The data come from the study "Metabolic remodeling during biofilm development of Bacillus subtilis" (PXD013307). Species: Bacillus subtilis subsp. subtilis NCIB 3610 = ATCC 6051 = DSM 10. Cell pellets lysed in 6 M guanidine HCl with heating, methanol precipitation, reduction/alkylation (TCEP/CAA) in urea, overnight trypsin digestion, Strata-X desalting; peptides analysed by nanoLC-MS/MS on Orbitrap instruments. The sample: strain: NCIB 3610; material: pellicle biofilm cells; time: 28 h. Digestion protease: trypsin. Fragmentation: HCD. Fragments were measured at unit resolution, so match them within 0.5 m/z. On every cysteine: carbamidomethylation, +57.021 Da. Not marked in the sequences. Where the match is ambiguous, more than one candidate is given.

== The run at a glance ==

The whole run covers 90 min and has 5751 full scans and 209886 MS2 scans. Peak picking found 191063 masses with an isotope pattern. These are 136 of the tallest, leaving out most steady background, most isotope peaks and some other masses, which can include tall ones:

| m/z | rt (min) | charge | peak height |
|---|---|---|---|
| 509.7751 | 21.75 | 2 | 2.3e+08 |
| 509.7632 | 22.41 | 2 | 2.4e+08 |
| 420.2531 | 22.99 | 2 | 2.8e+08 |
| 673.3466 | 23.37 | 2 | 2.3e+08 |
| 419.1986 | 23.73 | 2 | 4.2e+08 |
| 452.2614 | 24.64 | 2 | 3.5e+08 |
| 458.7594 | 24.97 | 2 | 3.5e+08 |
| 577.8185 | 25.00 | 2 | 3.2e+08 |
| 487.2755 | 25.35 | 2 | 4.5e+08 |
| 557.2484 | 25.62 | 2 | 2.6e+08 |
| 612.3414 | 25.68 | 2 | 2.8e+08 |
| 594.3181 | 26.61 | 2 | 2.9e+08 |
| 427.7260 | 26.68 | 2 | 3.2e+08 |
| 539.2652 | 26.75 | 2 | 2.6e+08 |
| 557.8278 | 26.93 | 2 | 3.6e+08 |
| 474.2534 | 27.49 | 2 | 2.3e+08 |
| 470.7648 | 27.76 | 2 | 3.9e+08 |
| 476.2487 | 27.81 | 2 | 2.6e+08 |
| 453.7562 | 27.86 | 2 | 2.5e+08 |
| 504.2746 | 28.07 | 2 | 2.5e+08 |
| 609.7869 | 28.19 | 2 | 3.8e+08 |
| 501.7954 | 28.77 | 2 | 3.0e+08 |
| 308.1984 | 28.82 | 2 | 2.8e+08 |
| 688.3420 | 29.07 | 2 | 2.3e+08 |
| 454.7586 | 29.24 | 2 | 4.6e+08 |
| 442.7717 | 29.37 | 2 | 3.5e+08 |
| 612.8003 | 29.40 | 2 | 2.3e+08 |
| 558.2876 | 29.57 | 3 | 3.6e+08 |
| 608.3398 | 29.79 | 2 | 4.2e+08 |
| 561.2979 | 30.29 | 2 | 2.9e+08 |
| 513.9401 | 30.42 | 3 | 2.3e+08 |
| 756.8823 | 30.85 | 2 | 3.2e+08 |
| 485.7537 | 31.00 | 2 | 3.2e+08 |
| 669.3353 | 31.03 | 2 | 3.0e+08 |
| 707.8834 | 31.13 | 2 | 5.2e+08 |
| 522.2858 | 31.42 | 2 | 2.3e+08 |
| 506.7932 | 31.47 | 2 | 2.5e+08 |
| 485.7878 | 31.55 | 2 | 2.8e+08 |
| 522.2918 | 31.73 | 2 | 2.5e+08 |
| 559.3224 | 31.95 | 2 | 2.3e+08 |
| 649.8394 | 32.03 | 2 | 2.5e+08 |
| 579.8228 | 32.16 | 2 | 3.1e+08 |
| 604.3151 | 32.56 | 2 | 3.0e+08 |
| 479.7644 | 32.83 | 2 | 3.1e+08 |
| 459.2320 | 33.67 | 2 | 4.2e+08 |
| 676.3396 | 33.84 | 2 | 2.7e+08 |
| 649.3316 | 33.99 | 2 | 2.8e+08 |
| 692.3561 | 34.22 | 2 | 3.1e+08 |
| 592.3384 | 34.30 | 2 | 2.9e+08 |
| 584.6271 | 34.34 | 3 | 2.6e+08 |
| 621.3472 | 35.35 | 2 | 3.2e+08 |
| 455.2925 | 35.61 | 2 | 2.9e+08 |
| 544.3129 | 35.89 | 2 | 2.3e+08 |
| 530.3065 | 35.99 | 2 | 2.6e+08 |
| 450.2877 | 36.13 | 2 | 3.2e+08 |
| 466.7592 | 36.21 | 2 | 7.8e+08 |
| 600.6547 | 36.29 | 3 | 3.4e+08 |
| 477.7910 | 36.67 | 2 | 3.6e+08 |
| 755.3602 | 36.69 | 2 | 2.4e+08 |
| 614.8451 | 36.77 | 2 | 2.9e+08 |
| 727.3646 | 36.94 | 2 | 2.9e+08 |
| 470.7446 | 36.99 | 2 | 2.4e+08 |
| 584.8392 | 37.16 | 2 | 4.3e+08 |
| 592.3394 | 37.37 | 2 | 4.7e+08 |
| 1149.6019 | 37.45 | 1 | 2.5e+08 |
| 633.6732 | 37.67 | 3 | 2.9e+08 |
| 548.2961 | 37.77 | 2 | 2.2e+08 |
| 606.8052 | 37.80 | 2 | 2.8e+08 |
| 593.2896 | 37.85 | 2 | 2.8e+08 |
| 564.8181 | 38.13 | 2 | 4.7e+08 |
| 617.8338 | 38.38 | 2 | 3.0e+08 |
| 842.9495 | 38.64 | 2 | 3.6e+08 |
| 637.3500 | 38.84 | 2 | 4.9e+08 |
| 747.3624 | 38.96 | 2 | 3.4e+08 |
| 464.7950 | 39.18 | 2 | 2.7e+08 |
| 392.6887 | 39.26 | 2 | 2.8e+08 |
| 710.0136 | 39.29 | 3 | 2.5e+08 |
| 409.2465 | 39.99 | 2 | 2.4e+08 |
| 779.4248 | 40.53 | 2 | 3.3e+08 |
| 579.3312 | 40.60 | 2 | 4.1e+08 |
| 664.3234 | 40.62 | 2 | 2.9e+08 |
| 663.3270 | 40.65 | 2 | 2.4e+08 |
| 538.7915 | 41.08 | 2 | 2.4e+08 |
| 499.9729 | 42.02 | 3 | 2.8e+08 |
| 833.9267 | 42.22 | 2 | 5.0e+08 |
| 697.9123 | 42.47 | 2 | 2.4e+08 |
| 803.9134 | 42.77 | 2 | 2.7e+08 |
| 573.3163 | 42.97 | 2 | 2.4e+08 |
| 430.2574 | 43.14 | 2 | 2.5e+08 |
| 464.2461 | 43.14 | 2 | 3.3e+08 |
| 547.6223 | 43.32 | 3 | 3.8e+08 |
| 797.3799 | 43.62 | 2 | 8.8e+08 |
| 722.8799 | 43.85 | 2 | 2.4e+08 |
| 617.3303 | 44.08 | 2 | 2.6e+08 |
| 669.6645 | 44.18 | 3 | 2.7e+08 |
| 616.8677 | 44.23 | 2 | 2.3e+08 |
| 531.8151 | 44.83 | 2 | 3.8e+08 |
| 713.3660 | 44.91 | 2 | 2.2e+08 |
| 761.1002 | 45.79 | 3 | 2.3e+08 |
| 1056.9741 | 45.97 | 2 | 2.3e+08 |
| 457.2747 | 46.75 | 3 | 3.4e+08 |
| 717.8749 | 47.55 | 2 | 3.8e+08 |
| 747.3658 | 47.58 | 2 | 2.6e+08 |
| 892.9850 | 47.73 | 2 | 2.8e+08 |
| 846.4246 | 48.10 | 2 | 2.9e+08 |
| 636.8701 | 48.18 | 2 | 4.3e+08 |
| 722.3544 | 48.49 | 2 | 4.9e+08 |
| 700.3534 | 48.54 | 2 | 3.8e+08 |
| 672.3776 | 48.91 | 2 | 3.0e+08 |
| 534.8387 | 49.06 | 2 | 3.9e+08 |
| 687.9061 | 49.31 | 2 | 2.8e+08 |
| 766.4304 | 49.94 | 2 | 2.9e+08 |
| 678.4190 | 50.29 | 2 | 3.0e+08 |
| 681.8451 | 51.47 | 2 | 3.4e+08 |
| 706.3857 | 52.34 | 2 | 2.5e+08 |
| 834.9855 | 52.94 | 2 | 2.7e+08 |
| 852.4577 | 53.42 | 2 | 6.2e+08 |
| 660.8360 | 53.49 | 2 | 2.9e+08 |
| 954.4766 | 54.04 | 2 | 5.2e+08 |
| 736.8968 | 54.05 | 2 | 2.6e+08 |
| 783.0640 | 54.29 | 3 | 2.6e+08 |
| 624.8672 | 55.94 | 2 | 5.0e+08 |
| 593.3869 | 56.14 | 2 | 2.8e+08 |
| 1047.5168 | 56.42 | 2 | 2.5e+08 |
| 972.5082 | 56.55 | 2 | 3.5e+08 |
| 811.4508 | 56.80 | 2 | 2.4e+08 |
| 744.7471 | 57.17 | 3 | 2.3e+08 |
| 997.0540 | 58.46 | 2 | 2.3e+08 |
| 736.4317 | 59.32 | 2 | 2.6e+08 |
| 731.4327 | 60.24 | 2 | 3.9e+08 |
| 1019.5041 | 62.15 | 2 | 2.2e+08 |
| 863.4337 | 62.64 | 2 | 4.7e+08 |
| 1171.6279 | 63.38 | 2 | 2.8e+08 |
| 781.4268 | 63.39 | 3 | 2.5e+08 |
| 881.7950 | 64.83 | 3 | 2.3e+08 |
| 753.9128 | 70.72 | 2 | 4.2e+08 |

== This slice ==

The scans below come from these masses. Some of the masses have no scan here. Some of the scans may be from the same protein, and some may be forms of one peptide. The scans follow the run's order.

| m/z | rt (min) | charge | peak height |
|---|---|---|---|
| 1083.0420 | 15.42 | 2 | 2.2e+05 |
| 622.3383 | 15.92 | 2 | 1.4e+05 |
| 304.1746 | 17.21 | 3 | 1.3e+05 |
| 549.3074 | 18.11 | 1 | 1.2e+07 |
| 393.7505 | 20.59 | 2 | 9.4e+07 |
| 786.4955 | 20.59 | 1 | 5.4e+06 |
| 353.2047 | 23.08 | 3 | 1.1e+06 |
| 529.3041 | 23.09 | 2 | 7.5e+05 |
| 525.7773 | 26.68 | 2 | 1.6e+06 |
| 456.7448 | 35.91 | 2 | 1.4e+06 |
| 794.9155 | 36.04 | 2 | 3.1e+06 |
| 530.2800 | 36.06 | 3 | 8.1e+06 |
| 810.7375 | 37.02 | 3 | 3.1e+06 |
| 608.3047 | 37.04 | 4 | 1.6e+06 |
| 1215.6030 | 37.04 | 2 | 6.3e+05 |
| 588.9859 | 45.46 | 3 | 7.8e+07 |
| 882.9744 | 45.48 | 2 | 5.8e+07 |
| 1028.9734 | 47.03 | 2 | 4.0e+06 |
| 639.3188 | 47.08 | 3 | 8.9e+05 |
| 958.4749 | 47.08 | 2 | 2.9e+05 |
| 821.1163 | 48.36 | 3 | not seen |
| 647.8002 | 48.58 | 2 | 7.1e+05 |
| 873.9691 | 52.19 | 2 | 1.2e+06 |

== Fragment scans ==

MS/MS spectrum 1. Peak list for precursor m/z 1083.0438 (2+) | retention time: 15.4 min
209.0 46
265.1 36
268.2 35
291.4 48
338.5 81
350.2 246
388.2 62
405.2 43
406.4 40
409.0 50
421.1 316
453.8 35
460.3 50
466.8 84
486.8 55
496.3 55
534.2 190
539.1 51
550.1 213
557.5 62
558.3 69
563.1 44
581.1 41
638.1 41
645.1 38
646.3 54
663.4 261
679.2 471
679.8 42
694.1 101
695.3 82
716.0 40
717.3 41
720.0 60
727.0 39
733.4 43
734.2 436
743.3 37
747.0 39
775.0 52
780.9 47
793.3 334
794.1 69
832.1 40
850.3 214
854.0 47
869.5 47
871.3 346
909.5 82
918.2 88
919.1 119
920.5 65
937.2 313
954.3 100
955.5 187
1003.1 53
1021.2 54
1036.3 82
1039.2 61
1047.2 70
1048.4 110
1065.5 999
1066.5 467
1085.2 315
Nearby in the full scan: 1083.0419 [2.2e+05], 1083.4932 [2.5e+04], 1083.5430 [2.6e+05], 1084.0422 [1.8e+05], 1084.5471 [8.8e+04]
Leading candidate: none found

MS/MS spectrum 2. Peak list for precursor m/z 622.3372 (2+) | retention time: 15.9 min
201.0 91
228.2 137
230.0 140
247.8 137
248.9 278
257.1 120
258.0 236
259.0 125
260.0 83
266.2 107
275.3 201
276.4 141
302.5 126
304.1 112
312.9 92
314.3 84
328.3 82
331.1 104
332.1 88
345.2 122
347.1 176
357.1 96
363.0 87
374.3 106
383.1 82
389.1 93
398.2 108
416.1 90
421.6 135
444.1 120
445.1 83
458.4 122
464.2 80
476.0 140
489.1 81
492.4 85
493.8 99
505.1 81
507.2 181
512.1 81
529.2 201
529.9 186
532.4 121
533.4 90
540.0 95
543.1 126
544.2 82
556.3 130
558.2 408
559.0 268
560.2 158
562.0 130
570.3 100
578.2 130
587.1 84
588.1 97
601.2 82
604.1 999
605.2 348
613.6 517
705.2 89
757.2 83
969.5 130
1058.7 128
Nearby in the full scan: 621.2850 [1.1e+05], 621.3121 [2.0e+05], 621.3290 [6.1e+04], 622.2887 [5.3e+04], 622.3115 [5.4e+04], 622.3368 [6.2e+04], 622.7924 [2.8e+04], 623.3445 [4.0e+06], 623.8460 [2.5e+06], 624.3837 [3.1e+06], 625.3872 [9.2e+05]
Leading candidate: no peptide assigned

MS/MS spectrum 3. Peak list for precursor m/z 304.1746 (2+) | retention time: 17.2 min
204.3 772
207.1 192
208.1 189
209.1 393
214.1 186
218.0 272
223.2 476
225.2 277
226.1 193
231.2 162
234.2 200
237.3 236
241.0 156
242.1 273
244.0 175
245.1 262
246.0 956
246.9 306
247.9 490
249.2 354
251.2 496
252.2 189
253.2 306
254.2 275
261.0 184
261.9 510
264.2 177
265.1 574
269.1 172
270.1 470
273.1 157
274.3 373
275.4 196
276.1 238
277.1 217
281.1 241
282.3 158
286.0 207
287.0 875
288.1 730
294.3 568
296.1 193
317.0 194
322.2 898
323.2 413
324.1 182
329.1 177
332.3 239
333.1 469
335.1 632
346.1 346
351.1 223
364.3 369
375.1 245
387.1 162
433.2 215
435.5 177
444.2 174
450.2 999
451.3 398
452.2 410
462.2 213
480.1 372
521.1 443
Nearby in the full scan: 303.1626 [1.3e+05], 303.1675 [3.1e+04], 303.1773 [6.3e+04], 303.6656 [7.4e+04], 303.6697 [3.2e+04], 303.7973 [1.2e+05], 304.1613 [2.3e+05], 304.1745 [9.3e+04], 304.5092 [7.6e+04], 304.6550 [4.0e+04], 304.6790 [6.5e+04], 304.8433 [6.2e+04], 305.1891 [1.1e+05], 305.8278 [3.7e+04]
Leading candidate: not identified

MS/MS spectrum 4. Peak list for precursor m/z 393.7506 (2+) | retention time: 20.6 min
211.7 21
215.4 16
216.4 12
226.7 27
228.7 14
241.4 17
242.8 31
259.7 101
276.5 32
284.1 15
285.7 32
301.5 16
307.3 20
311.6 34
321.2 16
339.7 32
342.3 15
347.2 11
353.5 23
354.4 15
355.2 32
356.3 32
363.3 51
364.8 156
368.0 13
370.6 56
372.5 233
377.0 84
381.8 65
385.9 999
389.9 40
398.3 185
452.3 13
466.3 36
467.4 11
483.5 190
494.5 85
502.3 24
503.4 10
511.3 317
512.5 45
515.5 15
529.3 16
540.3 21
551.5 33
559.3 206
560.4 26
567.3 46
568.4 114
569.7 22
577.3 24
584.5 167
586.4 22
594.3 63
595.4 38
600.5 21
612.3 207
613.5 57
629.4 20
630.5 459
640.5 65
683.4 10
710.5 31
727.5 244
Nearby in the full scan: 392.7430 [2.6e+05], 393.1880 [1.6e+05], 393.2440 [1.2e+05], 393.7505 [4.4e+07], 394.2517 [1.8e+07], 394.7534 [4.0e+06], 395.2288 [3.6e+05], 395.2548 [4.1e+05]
Leading candidate: RAGLLTR
Conf.: fairly confident, 95%
Peaks accounted for: y_4 at 502.3; y_5 +G at 559.3; y_6 +A at 630.5; b_4 at 398.3; b_5 +L at 511.3; b_6 +T at 612.3; b_6-H2O at 594.3; y_4 isotope at 503.4; b_5 isotope at 512.5; y_5 isotope at 560.4

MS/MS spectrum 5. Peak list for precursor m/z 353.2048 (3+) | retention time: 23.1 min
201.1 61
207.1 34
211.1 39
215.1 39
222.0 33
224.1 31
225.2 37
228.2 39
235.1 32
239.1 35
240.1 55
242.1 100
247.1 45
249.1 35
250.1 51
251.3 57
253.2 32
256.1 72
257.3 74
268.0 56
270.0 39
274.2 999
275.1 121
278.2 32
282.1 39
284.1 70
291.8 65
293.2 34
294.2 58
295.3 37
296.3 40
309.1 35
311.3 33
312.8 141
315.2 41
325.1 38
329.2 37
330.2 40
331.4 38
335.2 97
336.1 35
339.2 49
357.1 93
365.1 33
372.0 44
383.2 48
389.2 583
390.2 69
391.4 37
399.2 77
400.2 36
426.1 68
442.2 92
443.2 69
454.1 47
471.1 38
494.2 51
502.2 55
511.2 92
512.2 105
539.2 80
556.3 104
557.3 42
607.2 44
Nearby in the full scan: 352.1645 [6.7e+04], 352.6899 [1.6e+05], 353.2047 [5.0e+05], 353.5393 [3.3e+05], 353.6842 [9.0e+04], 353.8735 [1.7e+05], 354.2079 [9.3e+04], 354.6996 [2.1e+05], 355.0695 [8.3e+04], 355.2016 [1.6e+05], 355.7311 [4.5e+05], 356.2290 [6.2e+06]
Leading candidate: LKAENIDVR
Conf.: confident, 99%
Peaks accounted for: y_2 +VR at 274.2; y_3 +D at 389.2; b_2 +LK at 242.1; b_5 +AEN at 556.3; b_6++ +I at 335.2; b_4 or b_8++ at 442.2; y_3 isotope at 390.2; b_5 isotope at 557.3

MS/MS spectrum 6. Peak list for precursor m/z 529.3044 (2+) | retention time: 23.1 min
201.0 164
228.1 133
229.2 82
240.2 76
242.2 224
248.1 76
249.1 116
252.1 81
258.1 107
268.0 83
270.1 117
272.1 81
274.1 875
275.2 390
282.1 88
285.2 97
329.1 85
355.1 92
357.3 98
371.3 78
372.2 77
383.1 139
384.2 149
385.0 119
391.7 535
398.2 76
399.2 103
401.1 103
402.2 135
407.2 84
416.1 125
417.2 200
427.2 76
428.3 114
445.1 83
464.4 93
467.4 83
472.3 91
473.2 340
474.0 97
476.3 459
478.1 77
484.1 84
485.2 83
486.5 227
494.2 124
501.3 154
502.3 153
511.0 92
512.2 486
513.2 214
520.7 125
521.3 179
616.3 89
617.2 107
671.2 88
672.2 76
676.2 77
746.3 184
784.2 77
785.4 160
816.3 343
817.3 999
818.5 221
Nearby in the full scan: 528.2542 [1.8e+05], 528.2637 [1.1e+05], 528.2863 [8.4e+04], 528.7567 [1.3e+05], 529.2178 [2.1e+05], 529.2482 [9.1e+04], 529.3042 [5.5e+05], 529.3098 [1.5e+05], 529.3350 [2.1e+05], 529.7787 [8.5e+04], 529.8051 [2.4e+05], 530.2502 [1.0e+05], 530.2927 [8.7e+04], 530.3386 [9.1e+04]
Leading candidate: LKAENIDVR
Conf.: fairly confident, 90%
Peaks accounted for: y_2 +VR at 274.1; y_5 +NID at 616.3; y_7 +AE at 816.3; y_8++ +K at 473.2; b_2 +LK at 242.2; b_7 at 784.2; y_3-H2O at 371.3; a_3 at 285.2

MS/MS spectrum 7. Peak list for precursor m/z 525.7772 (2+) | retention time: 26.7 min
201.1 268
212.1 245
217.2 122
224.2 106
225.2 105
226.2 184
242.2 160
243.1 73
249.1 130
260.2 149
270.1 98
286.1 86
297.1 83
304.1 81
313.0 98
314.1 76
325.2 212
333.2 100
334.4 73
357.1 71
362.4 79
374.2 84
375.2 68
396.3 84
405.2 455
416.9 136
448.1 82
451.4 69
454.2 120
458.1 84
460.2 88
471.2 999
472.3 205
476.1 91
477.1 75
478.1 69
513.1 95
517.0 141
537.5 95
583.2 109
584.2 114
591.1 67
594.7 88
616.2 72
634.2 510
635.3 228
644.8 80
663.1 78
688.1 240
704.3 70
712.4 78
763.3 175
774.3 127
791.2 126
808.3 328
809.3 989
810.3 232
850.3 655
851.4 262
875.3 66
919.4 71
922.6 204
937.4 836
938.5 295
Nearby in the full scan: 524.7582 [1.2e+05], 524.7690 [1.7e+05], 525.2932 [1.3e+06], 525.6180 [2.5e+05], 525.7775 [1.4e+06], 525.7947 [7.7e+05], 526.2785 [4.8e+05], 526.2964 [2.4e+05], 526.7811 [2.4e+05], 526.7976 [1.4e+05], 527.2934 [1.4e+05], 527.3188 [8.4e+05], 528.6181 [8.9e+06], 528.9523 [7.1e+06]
Leading candidate: ISSEYPNIK
Conf.: confident, 99%
Peaks accounted for: y_3 +NIK at 374.2; y_4 +P at 471.2; y_5 +Y at 634.2; y_6 +E at 763.3; y_7 +S at 850.3; y_8 +S at 937.4; b_2 +IS at 201.1; b_7 at 791.2; y_2-H2O at 242.2; y_3-NH3 at 357.1; y_4-NH3 at 454.2; y_5-H2O at 616.2; y_8-H2O at 919.4; b_3-H2O at 270.1; b_7-NH3 at 774.3; y_2 or a_3 at 260.2; precursor-H2O++ at 517.0; y_4 isotope at 472.3; y_5 isotope at 635.3; y_7 isotope at 851.4; y_8 isotope at 938.5

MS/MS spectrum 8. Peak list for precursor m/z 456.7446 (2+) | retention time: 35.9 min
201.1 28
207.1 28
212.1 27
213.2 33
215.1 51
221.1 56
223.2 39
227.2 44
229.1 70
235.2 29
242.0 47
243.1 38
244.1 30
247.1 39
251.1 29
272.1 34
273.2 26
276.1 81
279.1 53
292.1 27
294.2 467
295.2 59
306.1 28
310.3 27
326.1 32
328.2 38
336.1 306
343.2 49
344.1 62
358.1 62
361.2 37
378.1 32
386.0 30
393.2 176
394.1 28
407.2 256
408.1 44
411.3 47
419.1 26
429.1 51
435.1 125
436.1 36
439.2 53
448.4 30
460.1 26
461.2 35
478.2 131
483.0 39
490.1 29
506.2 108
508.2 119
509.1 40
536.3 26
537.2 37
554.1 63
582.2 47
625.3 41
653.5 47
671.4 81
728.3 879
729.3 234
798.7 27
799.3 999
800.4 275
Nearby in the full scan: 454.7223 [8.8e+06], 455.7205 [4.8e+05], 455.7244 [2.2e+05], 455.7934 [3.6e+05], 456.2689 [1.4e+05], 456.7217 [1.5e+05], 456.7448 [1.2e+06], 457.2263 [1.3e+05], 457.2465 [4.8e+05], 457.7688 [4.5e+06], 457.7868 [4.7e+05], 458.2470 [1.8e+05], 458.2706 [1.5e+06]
Leading candidate: IAGYDVFK
Conf.: confident, 99%
Peaks accounted for: y_2 +FK at 294.2; y_3 +V at 393.2; y_4 +D at 508.2; y_5 +Y at 671.4; y_5++ at 336.1; y_6 +G at 728.3; y_7 +A at 799.3; y_2-H2O at 276.1; y_3 isotope at 394.1; y_4 isotope at 509.1; y_6 isotope at 729.3; y_7 isotope at 800.4

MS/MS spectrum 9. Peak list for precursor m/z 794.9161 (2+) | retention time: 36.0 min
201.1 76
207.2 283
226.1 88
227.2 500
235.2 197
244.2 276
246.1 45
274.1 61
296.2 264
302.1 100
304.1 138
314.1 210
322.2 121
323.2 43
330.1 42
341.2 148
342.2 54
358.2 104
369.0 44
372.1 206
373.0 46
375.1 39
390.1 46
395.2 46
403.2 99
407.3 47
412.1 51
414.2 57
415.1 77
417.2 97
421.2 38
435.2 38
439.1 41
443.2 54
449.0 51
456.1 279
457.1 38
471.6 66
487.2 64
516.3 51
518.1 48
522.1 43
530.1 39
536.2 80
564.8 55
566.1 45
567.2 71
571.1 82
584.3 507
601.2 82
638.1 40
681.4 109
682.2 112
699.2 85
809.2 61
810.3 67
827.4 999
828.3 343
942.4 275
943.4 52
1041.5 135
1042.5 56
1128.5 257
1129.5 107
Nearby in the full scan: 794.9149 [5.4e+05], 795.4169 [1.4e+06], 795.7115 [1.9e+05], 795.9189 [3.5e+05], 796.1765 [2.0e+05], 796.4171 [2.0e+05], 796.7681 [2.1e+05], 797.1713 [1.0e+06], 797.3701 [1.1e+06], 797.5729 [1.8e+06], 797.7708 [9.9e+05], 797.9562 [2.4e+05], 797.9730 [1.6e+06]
Leading candidate: IISFSVDPENDKPK
Conf.: confident, 99%
Peaks accounted for: y_2 +PK at 244.2; y_3 +K at 372.1; y_4 +D at 487.2; y_5 +N at 601.2; y_7 +PE at 827.4; y_7++ at 414.2; y_8 +D at 942.4; y_8++ at 471.6; y_9 +V at 1041.5; y_10 +S at 1128.5; y_10++ at 564.8; b_2 +II at 227.2; b_3 +S at 314.1; y_2-H2O at 226.1; y_5-NH3 at 584.3; y_7-NH3 at 810.3; b_3-H2O at 296.2; b_4-H2O at 443.2; y_3 isotope at 373.0; y_7 isotope at 828.3; y_8 isotope at 943.4; y_9 isotope at 1042.5; y_10 isotope at 1129.5

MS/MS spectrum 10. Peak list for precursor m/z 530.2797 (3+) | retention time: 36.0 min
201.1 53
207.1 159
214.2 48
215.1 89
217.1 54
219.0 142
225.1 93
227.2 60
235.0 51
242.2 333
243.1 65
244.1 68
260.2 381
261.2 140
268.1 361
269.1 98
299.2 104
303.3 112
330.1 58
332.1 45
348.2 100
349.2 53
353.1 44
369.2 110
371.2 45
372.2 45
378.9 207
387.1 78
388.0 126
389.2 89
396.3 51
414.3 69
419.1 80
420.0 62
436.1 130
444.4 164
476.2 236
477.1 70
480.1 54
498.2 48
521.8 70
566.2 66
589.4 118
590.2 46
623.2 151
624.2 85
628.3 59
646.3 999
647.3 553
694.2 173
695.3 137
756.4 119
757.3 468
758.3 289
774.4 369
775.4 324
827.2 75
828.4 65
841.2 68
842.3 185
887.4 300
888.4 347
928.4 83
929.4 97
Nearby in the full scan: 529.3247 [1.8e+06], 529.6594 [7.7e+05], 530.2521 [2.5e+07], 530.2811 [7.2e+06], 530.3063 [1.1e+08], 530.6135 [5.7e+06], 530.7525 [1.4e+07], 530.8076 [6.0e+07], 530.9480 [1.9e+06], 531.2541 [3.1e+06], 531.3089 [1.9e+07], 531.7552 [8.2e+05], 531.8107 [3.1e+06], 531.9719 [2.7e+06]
Leading candidate: IISFSVDPENDKPK
Conf.: tentative, 55%
Peaks accounted for: y_3 +KPK at 372.2; y_7++ at 414.3; y_9+++ +VD at 348.2

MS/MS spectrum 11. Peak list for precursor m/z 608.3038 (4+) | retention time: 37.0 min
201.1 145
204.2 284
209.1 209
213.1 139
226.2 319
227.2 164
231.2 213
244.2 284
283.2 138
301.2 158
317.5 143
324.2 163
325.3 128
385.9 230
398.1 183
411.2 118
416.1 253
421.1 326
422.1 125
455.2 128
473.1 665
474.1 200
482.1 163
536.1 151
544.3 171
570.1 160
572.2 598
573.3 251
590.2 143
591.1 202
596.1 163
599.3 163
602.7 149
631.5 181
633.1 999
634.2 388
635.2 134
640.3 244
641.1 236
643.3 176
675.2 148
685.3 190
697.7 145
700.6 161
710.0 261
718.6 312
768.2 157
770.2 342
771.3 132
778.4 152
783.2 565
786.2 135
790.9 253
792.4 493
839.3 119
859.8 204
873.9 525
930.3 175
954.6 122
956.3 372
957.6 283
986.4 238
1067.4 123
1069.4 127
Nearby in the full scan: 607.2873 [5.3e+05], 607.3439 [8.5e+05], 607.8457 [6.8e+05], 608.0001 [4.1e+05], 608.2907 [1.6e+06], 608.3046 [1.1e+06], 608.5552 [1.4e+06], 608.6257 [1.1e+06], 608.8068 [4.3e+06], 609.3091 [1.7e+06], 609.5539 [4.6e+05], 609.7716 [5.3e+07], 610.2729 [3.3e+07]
Leading candidate: KPEGEDQVIHQSSFYLVGPDGK
Conf.: fairly confident, 90%
Peaks accounted for: y_2 +GK at 204.2; y_4 +PD at 416.1; y_5 +G at 473.1; y_6 +V at 572.2; y_7 +L at 685.3; b_2 +KP at 226.2; b_11++ at 631.5; b_11+++ at 421.1; b_13++ +SS at 718.6; b_15++ +FY at 873.9; y_4-H2O at 398.1; y_5-H2O at 455.2; y_5 isotope at 474.1; y_6 isotope at 573.3

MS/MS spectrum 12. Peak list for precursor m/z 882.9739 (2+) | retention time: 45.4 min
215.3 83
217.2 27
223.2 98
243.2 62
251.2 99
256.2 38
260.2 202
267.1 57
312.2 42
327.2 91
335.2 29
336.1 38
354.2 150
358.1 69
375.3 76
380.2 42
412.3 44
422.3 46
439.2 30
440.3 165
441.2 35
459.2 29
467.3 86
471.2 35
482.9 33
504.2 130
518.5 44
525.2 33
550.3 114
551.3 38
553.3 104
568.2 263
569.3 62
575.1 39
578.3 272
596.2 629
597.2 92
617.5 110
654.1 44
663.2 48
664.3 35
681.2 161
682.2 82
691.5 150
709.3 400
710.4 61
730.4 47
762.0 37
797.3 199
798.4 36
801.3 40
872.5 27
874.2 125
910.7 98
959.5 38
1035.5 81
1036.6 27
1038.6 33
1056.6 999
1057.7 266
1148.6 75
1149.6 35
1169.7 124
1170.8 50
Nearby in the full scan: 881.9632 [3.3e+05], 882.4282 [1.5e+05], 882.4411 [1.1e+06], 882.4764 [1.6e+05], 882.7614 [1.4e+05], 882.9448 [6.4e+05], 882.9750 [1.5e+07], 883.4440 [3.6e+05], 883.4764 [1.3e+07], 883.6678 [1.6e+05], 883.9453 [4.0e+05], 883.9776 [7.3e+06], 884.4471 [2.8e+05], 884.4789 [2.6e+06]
Leading candidate: EISEHIPSAALIEDIK
Conf.: confident, 99%
Peaks accounted for: y_2 +IK at 260.2; y_3 +D at 375.3; y_4 +E at 504.2; y_5 +I at 617.5; y_6 +L at 730.4; y_7 +A at 801.3; y_8 +A at 872.5; y_9 +S at 959.5; y_10 +P at 1056.6; y_11 +I at 1169.7; y_12++ +H at 654.1; y_14++ +SE at 762.0; b_4 at 459.2; b_5 +H at 596.2; b_6 +I at 709.3; b_10 at 1035.5; b_11 +L at 1148.6; y_3-NH3 at 358.1; y_10-H2O at 1038.6; b_3-H2O at 312.2; b_5-H2O at 578.3; b_6-H2O at 691.5; a_2 at 215.3; a_5 at 568.2; a_6 at 681.2; precursor-H2O++ at 874.2; b_5 isotope at 597.2; b_6 isotope at 710.4; b_10 isotope at 1036.6; y_10 isotope at 1057.7; b_11 isotope at 1149.6; y_11 isotope at 1170.8

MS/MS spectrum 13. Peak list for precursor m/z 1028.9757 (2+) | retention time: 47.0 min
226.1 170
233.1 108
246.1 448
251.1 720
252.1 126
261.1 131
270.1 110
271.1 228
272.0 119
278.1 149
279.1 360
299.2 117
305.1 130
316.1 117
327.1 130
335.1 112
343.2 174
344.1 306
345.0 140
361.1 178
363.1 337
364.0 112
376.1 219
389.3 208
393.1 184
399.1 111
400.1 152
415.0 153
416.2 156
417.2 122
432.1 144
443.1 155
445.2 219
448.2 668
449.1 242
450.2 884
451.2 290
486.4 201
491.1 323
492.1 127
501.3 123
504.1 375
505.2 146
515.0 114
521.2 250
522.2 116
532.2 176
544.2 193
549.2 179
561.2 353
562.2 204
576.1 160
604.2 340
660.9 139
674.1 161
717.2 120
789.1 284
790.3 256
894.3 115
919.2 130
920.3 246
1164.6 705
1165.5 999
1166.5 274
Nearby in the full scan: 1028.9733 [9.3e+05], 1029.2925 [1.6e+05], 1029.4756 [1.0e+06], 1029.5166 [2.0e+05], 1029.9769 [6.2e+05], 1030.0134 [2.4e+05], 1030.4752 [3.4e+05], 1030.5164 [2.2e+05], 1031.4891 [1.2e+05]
Leading candidate: DYNGVENTPYDDIISDVK
Conf.: confident, 99%
Peaks accounted for: y_2 +VK at 246.1; y_3 +D at 361.1; y_4 +S at 448.2; y_5 +I at 561.2; y_6 +I at 674.1; y_10 at 1164.6; b_2 +DY at 279.1; b_3 +N at 393.1; b_4 +G at 450.2; b_5 +V at 549.2; y_3-H2O at 343.2; b_2-H2O at 261.1; b_3-NH3 at 376.1; b_4-H2O at 432.1; b_5-NH3 at 532.2; a_2 at 251.1; a_5 at 521.2; y_4 isotope at 449.1; b_4 isotope at 451.2

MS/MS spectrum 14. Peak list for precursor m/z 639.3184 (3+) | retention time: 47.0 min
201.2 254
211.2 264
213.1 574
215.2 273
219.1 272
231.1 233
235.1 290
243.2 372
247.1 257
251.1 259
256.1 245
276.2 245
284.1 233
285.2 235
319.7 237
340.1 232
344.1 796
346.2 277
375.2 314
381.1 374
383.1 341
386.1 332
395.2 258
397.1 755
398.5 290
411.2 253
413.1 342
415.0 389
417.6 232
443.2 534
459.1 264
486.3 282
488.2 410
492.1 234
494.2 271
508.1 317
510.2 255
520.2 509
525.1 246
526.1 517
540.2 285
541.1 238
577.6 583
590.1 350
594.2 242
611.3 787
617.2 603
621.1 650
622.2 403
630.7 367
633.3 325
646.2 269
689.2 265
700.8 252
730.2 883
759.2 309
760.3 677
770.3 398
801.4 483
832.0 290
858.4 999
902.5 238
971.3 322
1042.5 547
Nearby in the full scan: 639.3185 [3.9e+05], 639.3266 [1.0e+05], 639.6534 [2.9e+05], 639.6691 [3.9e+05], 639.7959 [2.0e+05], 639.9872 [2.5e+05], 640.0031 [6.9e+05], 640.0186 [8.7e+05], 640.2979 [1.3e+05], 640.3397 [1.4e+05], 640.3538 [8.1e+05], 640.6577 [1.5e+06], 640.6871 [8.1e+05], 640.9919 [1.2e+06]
Leading candidate: ANPDMVFVALGYPHQEK
Conf.: confident, 99%
Peaks accounted for: y_2 +EK at 276.2; y_5++ +PHQ at 319.7; y_6 +Y at 801.4; y_7 +G at 858.4; y_8 +L at 971.3; y_8++ at 486.3; y_9 +A at 1042.5; y_13++ at 760.3; precursor-H2O+++ at 633.3

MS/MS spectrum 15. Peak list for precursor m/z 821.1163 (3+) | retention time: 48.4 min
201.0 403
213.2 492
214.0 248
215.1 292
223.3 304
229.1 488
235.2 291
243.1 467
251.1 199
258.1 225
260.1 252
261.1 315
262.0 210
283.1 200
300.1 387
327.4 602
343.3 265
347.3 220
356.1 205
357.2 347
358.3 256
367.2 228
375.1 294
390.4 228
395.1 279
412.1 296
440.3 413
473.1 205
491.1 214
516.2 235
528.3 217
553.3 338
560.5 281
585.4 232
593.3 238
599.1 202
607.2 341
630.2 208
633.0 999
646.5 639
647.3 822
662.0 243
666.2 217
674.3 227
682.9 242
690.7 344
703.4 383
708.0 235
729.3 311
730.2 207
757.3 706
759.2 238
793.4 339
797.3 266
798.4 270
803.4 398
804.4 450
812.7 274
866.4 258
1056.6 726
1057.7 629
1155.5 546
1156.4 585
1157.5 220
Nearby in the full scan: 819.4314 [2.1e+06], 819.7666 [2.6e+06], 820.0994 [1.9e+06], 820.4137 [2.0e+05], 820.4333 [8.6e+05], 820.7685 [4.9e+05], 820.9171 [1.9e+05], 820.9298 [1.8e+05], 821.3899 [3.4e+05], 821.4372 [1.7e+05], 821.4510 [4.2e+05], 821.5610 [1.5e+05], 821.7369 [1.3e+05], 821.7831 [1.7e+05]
Leading candidate: IVVNN[+0.9840]REISEHIPSAALIEDIK
Conf.: doubtful, 35%
Other contenders: IVVN[+0.9840]NREISEHIPSAALIEDIK, doubtful, 30%
Positional isomers that this scan does not fully resolve.
Peaks accounted for (top candidate): y_2 +IK at 260.1; y_3 +D at 375.1; y_10 at 1056.6; y_11++ +I at 585.4; b_2 +IV at 213.2; b_10 at 1155.5; b_12++ +HI at 703.4; b_16++ at 866.4

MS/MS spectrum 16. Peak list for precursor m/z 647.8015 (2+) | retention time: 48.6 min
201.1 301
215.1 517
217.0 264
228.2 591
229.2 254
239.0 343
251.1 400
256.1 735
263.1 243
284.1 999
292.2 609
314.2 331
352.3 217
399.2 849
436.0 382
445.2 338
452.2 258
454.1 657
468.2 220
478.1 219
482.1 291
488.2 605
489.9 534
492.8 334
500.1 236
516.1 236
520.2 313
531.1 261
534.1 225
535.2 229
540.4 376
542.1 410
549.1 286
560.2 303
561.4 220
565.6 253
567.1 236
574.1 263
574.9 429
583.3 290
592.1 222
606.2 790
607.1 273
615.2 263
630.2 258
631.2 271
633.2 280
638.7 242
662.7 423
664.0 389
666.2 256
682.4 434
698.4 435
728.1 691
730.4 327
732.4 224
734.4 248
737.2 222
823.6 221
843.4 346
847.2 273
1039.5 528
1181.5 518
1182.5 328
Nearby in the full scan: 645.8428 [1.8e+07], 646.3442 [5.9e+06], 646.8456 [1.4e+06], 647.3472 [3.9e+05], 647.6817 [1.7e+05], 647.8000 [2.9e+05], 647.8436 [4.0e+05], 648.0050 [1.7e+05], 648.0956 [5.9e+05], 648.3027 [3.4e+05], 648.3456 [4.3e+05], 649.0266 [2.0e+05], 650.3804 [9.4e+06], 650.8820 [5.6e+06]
Leading candidate: no reliable match

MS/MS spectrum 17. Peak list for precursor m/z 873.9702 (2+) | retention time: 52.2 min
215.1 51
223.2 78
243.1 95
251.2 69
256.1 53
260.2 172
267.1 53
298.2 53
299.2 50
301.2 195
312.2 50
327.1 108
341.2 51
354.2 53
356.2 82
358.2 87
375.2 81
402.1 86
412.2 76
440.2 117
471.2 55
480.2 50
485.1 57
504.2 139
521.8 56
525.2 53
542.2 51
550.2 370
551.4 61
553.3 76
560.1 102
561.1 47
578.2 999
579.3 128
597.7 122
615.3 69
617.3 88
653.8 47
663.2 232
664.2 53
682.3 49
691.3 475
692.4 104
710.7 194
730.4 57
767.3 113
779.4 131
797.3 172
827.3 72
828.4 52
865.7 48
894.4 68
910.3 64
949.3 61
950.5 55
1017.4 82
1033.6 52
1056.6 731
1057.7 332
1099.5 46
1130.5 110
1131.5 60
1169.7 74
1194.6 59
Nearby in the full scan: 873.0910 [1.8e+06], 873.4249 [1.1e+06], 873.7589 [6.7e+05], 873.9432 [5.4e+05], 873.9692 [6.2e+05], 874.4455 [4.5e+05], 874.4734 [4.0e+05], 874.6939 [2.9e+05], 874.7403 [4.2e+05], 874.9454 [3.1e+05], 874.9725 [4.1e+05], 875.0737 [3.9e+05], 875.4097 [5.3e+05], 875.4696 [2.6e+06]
Leading candidate: EIS[-18.0106]EHIPSAALIEDIK
Conf.: tentative, 45%
Other contenders: EISE[-18.0106]HIPSAALIEDIK, doubtful, 30%; E[-18.0106]ISEHIPSAALIEDIK, doubtful, 10%
Positional isomers that this scan does not fully resolve.
Peaks accounted for (top candidate): y_2 +IK at 260.2; y_3 +D at 375.2; y_4 +E at 504.2; y_5 +I at 617.3; y_6 +L at 730.4; y_9++ +SAA at 480.2; y_10 +P at 1056.6; y_11 +I at 1169.7; y_12++ +H at 653.8; b_2 +EI at 243.1; b_3 +S[-18.0106] at 312.2; b_5 +EH at 578.2; b_6 +I at 691.3; b_10 at 1017.4; b_11 +L at 1130.5; y_3-NH3 at 358.2; b_5-H2O at 560.1; a_2 at 215.1; a_5 at 550.2; b_5-H2O isotope at 561.1; b_5 isotope at 579.3; b_6 isotope at 692.4; y_10 isotope at 1057.7; b_11 isotope at 1131.5

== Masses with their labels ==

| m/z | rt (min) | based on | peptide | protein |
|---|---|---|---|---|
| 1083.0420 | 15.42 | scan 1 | unknown | - |
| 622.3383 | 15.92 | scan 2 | unknown | - |
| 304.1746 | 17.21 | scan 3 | unknown | - |
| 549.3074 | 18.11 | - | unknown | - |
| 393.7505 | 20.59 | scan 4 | RAGLLTR | rpsI |
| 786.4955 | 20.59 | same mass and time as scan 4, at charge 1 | RAGLLTR | rpsI |
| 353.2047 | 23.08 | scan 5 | LKAENIDVR | ypmQ |
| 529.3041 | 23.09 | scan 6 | LKAENIDVR | ypmQ |
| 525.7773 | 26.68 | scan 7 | ISSEYPNIK | tagA |
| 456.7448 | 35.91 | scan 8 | IAGYDVFK | tagA |
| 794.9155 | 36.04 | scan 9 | IISFSVDPENDKPK | ypmQ |
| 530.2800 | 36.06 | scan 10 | IISFSVDPENDKPK (uncertain) | ypmQ, if the peptide is right |
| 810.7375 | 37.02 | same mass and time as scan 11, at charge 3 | KPEGEDQVIHQSSFYLVGPDGK | ypmQ |
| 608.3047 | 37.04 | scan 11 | KPEGEDQVIHQSSFYLVGPDGK | ypmQ |
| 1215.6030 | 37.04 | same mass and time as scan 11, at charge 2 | KPEGEDQVIHQSSFYLVGPDGK | ypmQ |
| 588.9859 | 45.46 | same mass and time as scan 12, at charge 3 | EISEHIPSAALIEDIK | rpsI |
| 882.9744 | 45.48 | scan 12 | EISEHIPSAALIEDIK | rpsI |
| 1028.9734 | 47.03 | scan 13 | DYNGVENTPYDDIISDVK | ypmQ |
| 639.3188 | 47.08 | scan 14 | ANPDMVFVALGYPHQEK | tagA |
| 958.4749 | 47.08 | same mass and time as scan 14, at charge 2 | ANPDMVFVALGYPHQEK | tagA |
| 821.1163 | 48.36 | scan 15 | IVVNN[+0.9840]REISEHIPSAALIEDIK (only a guess) | rpsI, if the peptide is right |
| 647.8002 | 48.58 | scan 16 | unknown | - |
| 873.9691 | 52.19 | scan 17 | EIS[-18.0106]EHIPSAALIEDIK (site uncertain) | rpsI |

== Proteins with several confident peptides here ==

- Scans 4, 12 and 17: 2 peptides of Small ribosomal subunit protein uS9 (rpsI, P21470). These scans cover residues 34-49 and 100-106 of its 130 residues. Scan 15 may belong here too.
- Scans 5, 6, 9, 11 and 13: 4 peptides of SCO1 protein homolog (ypmQ, P54178). These scans cover residues 82-104, 145-166 and 170-187 of its 193 residues. Scan 10 may belong here too.
- Scans 7, 8 and 14: 3 peptides of N-acetylglucosaminyldiphosphoundecaprenol N-acetyl-beta-D-mannosaminyltransferase (tagA, P27620). These scans cover residues 85-92, 122-130 and 152-168 of its 256 residues.